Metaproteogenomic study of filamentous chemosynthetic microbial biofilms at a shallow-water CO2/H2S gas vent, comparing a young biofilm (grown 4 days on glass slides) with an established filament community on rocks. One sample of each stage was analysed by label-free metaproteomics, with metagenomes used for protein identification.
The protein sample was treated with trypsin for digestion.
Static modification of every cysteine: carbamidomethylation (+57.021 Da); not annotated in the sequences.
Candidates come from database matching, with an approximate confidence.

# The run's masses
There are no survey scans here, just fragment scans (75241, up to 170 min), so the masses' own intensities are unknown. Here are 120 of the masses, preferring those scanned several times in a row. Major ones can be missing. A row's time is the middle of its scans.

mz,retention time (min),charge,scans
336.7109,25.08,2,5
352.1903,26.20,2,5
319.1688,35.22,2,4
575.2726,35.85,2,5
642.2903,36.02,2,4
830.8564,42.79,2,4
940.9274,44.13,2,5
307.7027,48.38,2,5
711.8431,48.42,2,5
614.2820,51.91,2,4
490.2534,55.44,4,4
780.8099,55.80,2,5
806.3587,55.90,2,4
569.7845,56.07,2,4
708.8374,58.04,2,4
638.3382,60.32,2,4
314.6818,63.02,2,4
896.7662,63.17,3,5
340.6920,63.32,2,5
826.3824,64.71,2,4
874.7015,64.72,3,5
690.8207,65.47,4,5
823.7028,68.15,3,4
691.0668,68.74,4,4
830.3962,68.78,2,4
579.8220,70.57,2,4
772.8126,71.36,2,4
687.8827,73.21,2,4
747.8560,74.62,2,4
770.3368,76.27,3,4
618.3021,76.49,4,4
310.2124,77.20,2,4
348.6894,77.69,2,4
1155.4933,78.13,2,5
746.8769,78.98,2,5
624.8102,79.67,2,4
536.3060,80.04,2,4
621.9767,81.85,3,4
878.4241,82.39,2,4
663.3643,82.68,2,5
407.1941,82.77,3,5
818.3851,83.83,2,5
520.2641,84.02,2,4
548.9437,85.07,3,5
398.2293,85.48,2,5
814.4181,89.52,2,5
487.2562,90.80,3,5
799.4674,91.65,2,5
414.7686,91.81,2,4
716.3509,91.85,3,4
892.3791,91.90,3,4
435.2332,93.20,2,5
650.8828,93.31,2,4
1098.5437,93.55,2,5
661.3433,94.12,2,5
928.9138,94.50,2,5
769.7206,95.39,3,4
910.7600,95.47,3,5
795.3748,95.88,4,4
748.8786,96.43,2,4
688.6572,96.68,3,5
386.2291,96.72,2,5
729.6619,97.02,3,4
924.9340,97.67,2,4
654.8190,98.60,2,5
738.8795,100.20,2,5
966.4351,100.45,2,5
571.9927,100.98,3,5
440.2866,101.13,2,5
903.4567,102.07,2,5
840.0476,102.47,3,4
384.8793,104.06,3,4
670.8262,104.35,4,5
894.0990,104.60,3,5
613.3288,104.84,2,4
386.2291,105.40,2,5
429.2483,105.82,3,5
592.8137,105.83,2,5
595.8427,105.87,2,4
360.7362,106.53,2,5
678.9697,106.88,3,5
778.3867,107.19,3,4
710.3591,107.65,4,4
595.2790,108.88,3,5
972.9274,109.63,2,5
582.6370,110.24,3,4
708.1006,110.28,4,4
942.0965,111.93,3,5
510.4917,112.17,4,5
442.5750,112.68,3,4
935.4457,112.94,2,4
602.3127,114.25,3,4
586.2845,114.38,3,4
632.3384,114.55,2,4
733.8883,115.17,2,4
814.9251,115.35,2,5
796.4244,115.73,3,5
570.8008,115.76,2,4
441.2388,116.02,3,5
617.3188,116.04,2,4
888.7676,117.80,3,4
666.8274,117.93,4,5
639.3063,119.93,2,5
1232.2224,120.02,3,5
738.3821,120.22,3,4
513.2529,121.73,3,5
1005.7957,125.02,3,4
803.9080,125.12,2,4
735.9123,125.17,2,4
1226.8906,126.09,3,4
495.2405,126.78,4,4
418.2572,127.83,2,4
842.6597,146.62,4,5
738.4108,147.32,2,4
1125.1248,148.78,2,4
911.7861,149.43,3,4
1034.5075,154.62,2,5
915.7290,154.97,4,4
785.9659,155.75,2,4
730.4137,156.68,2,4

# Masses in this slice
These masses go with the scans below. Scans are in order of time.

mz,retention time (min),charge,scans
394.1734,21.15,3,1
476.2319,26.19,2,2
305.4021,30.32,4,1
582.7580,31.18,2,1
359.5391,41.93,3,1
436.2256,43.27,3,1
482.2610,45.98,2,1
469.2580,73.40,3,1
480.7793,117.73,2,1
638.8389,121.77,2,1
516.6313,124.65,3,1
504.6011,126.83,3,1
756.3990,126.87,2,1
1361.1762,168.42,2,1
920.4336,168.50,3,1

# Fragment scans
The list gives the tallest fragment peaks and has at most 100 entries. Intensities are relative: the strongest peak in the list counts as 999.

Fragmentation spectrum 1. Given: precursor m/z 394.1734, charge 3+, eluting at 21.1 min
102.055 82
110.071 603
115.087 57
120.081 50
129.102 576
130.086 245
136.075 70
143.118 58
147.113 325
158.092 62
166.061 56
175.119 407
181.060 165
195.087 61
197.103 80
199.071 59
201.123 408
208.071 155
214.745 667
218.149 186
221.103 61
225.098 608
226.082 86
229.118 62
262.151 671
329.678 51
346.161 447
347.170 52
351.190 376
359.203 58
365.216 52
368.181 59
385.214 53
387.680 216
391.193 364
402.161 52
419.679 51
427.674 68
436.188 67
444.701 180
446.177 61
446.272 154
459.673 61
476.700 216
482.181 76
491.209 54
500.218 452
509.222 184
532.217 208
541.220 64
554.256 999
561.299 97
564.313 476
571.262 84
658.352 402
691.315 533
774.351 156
Candidate sequences:
  VENM(ox)HYESR	99%
Annotation:
102.055,imm. E
110.071,imm. H
136.075,imm. Y
158.092,y1-NH3+
175.119,y1+
201.123,a2+
229.118,b2+
262.151,y2+
346.161,y5++
387.680,y6-CH4SO++
391.193,y3+
419.679,y6++
444.701,y7-CH4SO++
476.700,y7++
509.222,y8-CH4SO++
532.217,y8-H2O++
541.220,y8++
554.256,y4+
691.315,y5+
774.351,y6-CH4SO+

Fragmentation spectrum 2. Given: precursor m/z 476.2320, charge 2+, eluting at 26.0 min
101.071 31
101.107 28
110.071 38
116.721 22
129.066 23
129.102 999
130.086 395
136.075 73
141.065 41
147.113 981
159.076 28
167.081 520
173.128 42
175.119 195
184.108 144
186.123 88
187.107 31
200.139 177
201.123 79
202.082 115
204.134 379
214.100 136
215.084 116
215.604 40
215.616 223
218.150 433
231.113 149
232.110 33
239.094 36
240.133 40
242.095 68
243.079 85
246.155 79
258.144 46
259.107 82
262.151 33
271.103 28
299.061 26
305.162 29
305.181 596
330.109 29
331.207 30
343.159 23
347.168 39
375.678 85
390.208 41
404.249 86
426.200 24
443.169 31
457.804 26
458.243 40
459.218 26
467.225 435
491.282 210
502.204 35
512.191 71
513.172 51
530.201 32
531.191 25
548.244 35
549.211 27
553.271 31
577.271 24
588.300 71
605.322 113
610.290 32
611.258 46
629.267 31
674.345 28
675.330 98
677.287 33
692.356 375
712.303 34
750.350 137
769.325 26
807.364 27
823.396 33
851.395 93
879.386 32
Candidate sequences:
  QMSNSVTGK	99%
Annotation:
101.071,a1+
101.107,imm. K
129.102,y1-H2O+
130.086,y1-NH3+
141.065,int(TG-H2O)
147.113,y1+
159.076,int(TG)
173.128,int(VT-CO)
186.123,y2-H2O+
187.107,y2-NH3+
201.123,int(VT)
202.082,int(SN)
204.134,y2+
232.110,a2+
240.133,int(VTG-H2O)
242.095,b2-H2O+
243.079,b2-NH3+
258.144,int(VTG)
305.181,y3+
330.109,b3-NH3+
404.249,y4+
443.169,b4-H2O+
467.225,precursor-H2O++
491.282,y5+
530.201,b5-H2O+
531.191,b5-NH3+
588.300,y6-NH3+
605.322,y6+
629.267,b6-H2O+
674.345,y7-H2O+
675.330,y7-NH3+
692.356,y7+
823.396,y8+

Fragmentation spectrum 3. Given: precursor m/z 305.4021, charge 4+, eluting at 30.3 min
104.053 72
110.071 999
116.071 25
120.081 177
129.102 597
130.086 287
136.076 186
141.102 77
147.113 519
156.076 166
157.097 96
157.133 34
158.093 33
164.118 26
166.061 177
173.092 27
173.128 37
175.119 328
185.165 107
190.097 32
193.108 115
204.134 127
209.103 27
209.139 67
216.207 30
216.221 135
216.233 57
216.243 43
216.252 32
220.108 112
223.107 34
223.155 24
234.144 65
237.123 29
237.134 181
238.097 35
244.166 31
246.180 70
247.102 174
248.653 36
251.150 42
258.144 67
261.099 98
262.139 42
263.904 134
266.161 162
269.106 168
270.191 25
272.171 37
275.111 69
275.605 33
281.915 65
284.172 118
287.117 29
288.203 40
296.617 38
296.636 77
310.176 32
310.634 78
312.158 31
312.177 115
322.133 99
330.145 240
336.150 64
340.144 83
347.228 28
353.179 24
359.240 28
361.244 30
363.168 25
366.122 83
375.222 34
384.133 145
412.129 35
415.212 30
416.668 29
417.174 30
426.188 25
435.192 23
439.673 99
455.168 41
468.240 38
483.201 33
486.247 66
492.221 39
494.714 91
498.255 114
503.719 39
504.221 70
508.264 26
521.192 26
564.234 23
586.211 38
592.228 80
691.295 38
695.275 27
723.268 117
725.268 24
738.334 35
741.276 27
Candidate sequences:
  LVHMDHAMHK	99%
Annotation:
104.053,imm. M
110.071,imm. H
129.102,y1-H2O+
130.086,y1-NH3+
147.113,y1+
185.165,a2+
266.161,y2-H2O+
284.172,y2+
312.158,y5++
336.150,y8+++
340.144,int(HAM)
384.133,int(HMD)
415.212,y3+
426.188,y7-H2O++
435.192,y7++
455.168,int(MDHA)
468.240,y4-H2O+
483.201,int(VHMD)
486.247,y4+
494.714,y8-H2O++
503.719,y8++
521.192,int(HMDH)
738.334,y6+

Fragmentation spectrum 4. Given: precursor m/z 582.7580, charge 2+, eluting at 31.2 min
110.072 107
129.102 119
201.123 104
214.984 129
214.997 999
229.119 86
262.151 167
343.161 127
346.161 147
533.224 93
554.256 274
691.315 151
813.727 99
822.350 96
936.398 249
Compared with scan 1, the neutral mass is about 16.00 Da lighter. The peaks in common include that scan's b2+, y2+, y4+, y5+ and y5++. Moved by the same mass, divided by the ion's charge: scan 1's y8++ to 533.224.
Candidate sequences:
  VENMHYESR	99%
Annotation:
110.072,imm. H
201.123,a2+
229.119,b2+
262.151,y2+
343.161,b3+
346.161,y5++
533.224,y8++
554.256,y4+
691.315,y5+
822.350,y6+
936.398,y7+

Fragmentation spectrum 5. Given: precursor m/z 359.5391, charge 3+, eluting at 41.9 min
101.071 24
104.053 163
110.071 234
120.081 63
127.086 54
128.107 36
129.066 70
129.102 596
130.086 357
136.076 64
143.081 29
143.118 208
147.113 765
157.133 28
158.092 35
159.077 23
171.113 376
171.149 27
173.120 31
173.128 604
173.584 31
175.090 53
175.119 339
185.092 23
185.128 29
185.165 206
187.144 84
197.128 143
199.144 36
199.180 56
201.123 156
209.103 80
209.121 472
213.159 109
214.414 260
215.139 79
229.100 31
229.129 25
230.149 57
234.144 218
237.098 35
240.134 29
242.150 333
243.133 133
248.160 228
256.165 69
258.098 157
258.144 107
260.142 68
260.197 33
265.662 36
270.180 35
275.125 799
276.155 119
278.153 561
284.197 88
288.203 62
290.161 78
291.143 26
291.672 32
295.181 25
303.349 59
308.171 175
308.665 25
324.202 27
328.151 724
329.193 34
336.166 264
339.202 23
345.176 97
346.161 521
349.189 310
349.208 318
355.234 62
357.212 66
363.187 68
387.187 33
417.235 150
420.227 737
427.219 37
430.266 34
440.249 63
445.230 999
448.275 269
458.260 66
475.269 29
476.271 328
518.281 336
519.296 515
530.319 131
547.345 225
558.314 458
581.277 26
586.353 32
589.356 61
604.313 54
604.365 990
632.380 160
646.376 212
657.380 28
Candidate sequences:
  HHAVIVAAMK	99%
Annotation:
104.053,imm. M
110.071,imm. H
129.102,y1-H2O+
130.086,y1-NH3+
143.081,int(AA)
143.118,int(AV-CO)
147.113,y1+
171.113,int(AV)
173.584,b3++
185.165,int(VI-CO)
209.103,int(HA)
213.159,int(VI)
242.150,int(VAA)
260.142,y2-H2O+
275.125,b2+
278.153,y2+
284.197,int(AVI)
308.171,int(HAV)
328.151,b3-H2O+
329.193,b6++
346.161,b3+
349.189,y3+
355.234,int(IVAA)
417.235,a4+
420.227,y4+
427.219,b4-H2O+
445.230,b4+
519.296,y5+
530.319,a5+
558.314,b5+
632.380,y6+
657.380,b6+

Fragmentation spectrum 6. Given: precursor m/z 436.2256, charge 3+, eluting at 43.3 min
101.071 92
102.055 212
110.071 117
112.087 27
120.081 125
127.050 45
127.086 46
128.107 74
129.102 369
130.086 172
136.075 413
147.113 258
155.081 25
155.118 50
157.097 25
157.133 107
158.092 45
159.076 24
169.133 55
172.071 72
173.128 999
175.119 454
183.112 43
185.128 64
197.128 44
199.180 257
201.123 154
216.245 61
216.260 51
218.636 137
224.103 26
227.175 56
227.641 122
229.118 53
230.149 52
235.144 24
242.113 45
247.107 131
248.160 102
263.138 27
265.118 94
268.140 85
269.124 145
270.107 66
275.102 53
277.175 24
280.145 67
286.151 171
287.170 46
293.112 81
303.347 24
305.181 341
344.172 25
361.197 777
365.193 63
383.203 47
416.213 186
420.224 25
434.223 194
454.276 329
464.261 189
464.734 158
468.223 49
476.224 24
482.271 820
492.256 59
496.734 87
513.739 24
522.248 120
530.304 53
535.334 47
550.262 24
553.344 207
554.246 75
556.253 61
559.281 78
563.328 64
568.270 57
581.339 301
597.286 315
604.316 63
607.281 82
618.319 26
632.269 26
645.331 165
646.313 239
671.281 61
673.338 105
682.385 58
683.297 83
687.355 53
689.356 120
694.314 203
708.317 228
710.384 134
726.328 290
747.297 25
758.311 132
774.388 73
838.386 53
Candidate sequences:
  ERPVVEYEGTK	99%
Annotation:
102.055,a1+
112.087,imm. R-NH3
129.102,y1-H2O+
130.086,y1-NH3+
136.075,imm. Y
147.113,y1+
230.149,y2-H2O+
248.160,y2+
268.140,b2-H2O+
269.124,b2-NH3+
286.151,b2+
287.170,y3-H2O+
305.181,y3+
365.193,b3-H2O+
383.203,b3+
416.213,y4-H2O+
434.223,y4+
454.276,a4+
464.261,b4-H2O+
482.271,b4+
553.344,a5+
563.328,b5-H2O+
581.339,b5+
597.286,y5+
682.385,a6+
708.317,y6-H2O+
710.384,b6+
726.328,y6+

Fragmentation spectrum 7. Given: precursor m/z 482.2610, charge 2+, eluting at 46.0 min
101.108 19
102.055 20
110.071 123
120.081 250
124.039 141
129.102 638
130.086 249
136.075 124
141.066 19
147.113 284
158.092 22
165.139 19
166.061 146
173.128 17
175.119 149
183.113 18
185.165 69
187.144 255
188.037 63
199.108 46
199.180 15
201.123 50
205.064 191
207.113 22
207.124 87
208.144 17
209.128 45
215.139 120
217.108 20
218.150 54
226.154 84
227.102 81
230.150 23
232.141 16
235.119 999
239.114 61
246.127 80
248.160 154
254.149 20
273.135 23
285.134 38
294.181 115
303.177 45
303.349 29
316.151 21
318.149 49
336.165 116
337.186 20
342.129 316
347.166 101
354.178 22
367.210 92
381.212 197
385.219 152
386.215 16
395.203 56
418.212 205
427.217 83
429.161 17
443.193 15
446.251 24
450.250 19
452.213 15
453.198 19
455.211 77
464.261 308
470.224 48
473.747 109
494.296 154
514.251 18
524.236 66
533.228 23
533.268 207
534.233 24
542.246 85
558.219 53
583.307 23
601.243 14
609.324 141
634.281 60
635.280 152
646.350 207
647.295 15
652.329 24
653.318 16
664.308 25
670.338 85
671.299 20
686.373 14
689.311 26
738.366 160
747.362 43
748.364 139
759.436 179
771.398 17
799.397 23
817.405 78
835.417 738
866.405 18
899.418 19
Candidate sequences:
  KPEDISFK	98%
Annotation:
101.108,a1+
102.055,imm. E
120.081,imm. F
129.102,y1-H2O+
130.086,y1-NH3+
147.113,y1+
208.144,b2-H2O+
209.128,b2-NH3+
226.154,b2+
227.102,b4-NH3++
294.181,y2+
316.151,int(DIS)
337.186,b3-H2O+
342.129,int(PED)
381.212,y3+
418.212,y7++
452.213,b4-H2O+
453.198,b4-NH3+
455.211,int(PEDI)
470.224,b4+
473.747,precursor-NH3++
494.296,y4+
542.246,int(PEDIS)
583.307,b5+
609.324,y5+
652.329,b6-H2O+
653.318,b6-NH3+
670.338,b6+
689.311,int(PEDISF)
738.366,y6+
799.397,b7-H2O+
817.405,b7+
835.417,y7+

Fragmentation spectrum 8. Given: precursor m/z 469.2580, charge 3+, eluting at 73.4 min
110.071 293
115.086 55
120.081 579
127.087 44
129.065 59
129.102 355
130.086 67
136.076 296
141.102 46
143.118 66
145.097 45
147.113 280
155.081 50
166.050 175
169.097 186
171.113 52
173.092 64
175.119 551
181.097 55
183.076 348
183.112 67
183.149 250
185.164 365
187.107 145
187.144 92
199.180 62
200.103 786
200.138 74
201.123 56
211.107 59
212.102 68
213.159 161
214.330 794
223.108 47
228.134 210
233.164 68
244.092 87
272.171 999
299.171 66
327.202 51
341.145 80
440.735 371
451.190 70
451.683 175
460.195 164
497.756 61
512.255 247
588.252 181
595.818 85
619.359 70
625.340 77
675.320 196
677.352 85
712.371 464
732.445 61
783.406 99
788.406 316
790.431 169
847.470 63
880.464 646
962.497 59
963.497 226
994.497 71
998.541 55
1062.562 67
Candidate sequences:
  AQVINPASLAHER	98%
Annotation:
110.071,imm. H
175.119,y1+
183.076,b2-NH3+
200.103,b2+
299.171,b3+
327.202,int(VIN)
440.735,y8++
497.756,y9++
512.255,y4+
625.340,y5+
712.371,y6+
783.406,y7+
880.464,y8+
994.497,y9+

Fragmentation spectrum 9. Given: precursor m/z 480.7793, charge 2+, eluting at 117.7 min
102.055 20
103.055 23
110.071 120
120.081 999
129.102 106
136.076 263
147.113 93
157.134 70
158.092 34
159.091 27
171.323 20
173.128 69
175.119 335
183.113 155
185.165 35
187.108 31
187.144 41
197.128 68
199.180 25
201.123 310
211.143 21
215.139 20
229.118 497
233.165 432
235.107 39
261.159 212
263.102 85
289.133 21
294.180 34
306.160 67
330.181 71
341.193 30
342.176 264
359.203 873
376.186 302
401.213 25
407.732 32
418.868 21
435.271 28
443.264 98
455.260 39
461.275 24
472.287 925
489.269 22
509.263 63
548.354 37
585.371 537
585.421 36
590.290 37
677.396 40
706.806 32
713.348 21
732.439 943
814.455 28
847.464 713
Candidate sequences:
  IDFIIPSR	99%
Annotation:
120.081,imm. F
158.092,y1-NH3+
175.119,y1+
201.123,a2+
211.143,int(IP)
229.118,b2+
233.165,int(FI-CO)
235.107,int(DF-CO)
261.159,int(FI)
263.102,int(DF)
341.193,y3-H2O+
342.176,y3-NH3+
359.203,y3+
376.186,b3+
455.260,y4-NH3+
461.275,a4+
472.287,y4+
489.269,b4+
585.371,y5+
732.439,y6+
847.464,y7+

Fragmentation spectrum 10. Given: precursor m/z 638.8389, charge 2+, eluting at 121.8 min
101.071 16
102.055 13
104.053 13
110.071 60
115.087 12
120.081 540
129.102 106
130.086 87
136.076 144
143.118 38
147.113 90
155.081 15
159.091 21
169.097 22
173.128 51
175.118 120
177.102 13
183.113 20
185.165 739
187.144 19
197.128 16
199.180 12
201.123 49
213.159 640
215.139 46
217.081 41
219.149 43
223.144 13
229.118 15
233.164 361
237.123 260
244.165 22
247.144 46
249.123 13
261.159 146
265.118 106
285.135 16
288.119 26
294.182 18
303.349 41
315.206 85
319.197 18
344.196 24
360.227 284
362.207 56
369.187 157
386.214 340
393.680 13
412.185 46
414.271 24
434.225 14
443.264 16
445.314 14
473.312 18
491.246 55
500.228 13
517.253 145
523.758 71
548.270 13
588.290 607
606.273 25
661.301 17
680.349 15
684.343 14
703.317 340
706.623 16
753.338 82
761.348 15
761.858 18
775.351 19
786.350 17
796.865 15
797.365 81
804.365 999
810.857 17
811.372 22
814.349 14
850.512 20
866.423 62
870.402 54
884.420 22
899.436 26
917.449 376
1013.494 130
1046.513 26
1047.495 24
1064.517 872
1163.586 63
Candidate sequences:
  IVFLTDAMPNR	99%
Annotation:
104.053,imm. M
120.081,imm. F
175.118,y1+
185.165,a2+
187.144,int(LT-CO)
197.128,int(LT-H2O)
213.159,b2+
215.139,int(LT)
217.081,int(TD)
219.149,int(VF-CO)
233.164,int(FL-CO)
247.144,int(VF)
261.159,int(FL)
288.119,int(TDA)
344.196,int(FLT-H2O)
360.227,b3+
362.207,int(FLT)
369.187,y3-NH3+
386.214,y3+
393.680,y7-H2O++
445.314,a4+
473.312,b4+
500.228,y4-NH3+
517.253,y4+
523.758,y9-H2O++
588.290,y5+
703.317,y6+
786.350,y7-H2O+
804.365,y7+
899.436,y8-H2O+
917.449,y8+
1046.513,y9-H2O+
1047.495,y9-NH3+
1064.517,y9+
1163.586,y10+

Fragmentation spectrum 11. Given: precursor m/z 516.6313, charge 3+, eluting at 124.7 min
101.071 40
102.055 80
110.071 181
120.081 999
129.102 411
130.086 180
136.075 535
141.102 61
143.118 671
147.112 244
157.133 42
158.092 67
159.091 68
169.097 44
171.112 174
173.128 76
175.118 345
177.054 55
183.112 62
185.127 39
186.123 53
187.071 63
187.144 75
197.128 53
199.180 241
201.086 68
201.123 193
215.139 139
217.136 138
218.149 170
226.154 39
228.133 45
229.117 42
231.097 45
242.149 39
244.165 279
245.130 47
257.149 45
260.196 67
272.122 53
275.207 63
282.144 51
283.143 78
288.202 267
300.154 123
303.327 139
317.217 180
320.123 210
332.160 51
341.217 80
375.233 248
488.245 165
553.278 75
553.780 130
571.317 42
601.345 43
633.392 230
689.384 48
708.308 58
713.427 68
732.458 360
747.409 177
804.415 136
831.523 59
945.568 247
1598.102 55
Candidate sequences: unidentified

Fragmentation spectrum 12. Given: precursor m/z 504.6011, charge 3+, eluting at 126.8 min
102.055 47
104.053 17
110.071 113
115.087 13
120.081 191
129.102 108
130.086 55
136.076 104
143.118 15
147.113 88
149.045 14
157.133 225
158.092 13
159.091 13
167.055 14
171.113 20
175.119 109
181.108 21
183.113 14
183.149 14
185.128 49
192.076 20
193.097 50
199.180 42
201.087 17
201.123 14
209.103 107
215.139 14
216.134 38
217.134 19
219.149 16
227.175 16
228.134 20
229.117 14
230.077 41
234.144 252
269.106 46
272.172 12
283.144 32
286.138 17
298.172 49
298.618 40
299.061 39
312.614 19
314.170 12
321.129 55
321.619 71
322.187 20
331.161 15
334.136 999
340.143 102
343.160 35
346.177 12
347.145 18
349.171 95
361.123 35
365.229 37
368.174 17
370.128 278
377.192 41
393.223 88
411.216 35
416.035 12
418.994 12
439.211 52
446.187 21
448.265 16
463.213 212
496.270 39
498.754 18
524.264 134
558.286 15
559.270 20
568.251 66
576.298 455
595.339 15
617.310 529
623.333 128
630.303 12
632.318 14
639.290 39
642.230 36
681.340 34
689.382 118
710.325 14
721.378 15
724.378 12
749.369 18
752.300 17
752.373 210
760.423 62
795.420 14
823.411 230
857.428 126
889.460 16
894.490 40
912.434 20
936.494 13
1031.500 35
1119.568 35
Candidate sequences:
  AIAHMVEAILNDSK	99%
Annotation:
102.055,imm. E
104.053,imm. M
110.071,imm. H
129.102,y1-H2O+
130.086,y1-NH3+
147.113,y1+
157.133,a2+
185.128,b2+
216.134,y2-H2O+
234.144,y2+
314.170,int(EAI)
322.187,int(IAH)
331.161,y3-H2O+
340.143,int(AHM)
343.160,int(LND)
349.171,y3+
365.229,a4+
368.174,int(HMV)
393.223,b4+
439.211,int(AHMV)
446.187,y4-NH3+
463.213,y4+
496.270,a5+
524.264,b5+
558.286,y5-H2O+
559.270,y5-NH3+
576.298,y5+
595.339,a6+
623.333,b6+
689.382,y6+
724.378,a7+
752.373,b7+
760.423,y7+
795.420,a8+
823.411,b8+
889.460,y8+
936.494,b9+
1119.568,y10+

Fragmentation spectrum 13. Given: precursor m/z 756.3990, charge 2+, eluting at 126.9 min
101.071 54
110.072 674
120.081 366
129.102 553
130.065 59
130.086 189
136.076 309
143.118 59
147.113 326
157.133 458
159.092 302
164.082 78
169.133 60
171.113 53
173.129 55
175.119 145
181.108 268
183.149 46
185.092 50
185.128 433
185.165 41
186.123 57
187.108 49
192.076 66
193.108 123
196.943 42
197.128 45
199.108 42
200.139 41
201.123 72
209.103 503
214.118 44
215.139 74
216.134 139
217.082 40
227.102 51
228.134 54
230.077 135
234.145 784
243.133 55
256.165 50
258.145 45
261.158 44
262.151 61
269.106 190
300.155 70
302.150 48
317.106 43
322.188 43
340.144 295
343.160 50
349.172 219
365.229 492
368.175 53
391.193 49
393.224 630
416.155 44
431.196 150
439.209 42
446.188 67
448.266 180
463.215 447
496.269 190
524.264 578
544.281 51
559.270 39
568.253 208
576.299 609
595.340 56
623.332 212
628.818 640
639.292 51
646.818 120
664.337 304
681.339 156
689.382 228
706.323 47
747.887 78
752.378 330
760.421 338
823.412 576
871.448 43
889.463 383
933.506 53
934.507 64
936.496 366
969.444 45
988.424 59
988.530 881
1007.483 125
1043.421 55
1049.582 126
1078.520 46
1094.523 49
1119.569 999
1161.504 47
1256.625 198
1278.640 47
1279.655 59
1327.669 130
Same neutral mass as scan 12, at another charge and at about the same time. Shared peaks include scan 12's y2+, y3+, y4+, y5+, y6+, y7+, y8+ and y10+.
Candidate sequences:
  AIAHMVEAILNDSK	99%
Annotation:
110.072,imm. H
129.102,y1-H2O+
130.086,y1-NH3+
147.113,y1+
157.133,a2+
181.108,int(AH-CO)
185.128,b2+
200.139,int(LN-CO)
209.103,int(AH)
216.134,y2-H2O+
228.134,int(LN)
230.077,int(ND)
234.145,y2+
256.165,b3+
269.106,int(HM)
300.155,int(VEA)
317.106,int(NDS)
322.188,int(IAH)
340.144,int(AHM)
343.160,int(LND)
349.172,y3+
365.229,a4+
368.175,int(HMV)
393.224,b4+
431.196,int(MVEA)
439.209,int(AHMV)
446.188,y4-NH3+
463.215,y4+
496.269,a5+
524.264,b5+
559.270,y5-NH3+
576.299,y5+
595.340,a6+
623.332,b6+
628.818,y11++
664.337,y12++
689.382,y6+
747.887,precursor-NH3++
752.378,b7+
760.421,y7+
823.412,b8+
871.448,y8-H2O+
889.463,y8+
936.496,b9+
988.530,y9+
1049.582,b10+
1119.569,y10+
1256.625,y11+
1278.640,b12+
1327.669,y12+

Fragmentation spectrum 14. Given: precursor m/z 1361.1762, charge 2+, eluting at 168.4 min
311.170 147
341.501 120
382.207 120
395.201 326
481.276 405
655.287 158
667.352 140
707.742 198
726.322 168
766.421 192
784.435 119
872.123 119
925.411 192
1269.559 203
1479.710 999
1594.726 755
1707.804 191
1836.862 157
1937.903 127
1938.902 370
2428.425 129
Candidate sequences:
  GLGATVWVTEIDPICALQAAMEGYR	90%
Annotation:
382.207,b5-H2O+
395.201,y3+
481.276,b6-H2O+
655.287,y5+
667.352,b7-H2O+
726.322,y6+
766.421,b8-H2O+
784.435,b8+
925.411,y8+
1269.559,y11+
1479.710,y13+
1594.726,y14+
1707.804,y15+
1836.862,y16+
1937.903,y17+

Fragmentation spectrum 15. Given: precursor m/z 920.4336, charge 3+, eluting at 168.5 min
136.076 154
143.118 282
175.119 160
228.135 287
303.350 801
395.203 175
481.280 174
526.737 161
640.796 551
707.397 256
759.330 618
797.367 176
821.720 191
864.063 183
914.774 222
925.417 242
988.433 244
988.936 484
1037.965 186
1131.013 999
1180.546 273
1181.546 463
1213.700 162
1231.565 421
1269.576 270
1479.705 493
Candidate sequences:
  GLGATVWVTEIDPICALQAAMEGYR, carrying a calcium ion in place of two protons (+37.947 Da) at an undetermined site	40%
Annotation:
136.076,imm. Y
143.118,a2+
175.119,y1+
228.135,b3+
395.203,y3+
481.280,b6-H2O+
797.367,y7+
914.774,precursor-NH3+++
925.417,y8+
988.433,y17++
988.936,y17++ 13C
1037.965,y18++
1131.013,y19++
1180.546,y20++
1269.576,y11+
1479.705,y13+

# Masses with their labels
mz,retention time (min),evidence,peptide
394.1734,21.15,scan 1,VENM(ox)HYESR
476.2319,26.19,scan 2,QMSNSVTGK
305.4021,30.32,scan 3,LVHMDHAMHK
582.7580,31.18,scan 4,VENMHYESR
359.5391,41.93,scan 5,HHAVIVAAMK
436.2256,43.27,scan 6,ERPVVEYEGTK
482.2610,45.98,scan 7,KPEDISFK
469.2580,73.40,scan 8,AQVINPASLAHER
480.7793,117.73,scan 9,IDFIIPSR
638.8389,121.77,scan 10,IVFLTDAMPNR
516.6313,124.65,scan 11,no label
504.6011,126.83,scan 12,AIAHMVEAILNDSK
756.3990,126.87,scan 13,AIAHMVEAILNDSK
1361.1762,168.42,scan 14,GLGATVWVTEIDPICALQAAMEGYR
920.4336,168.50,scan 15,GLGATVWVTEIDPICALQAAMEGYR + a calcium ion in place of two protons (+37.947 Da) (site open) (only a guess)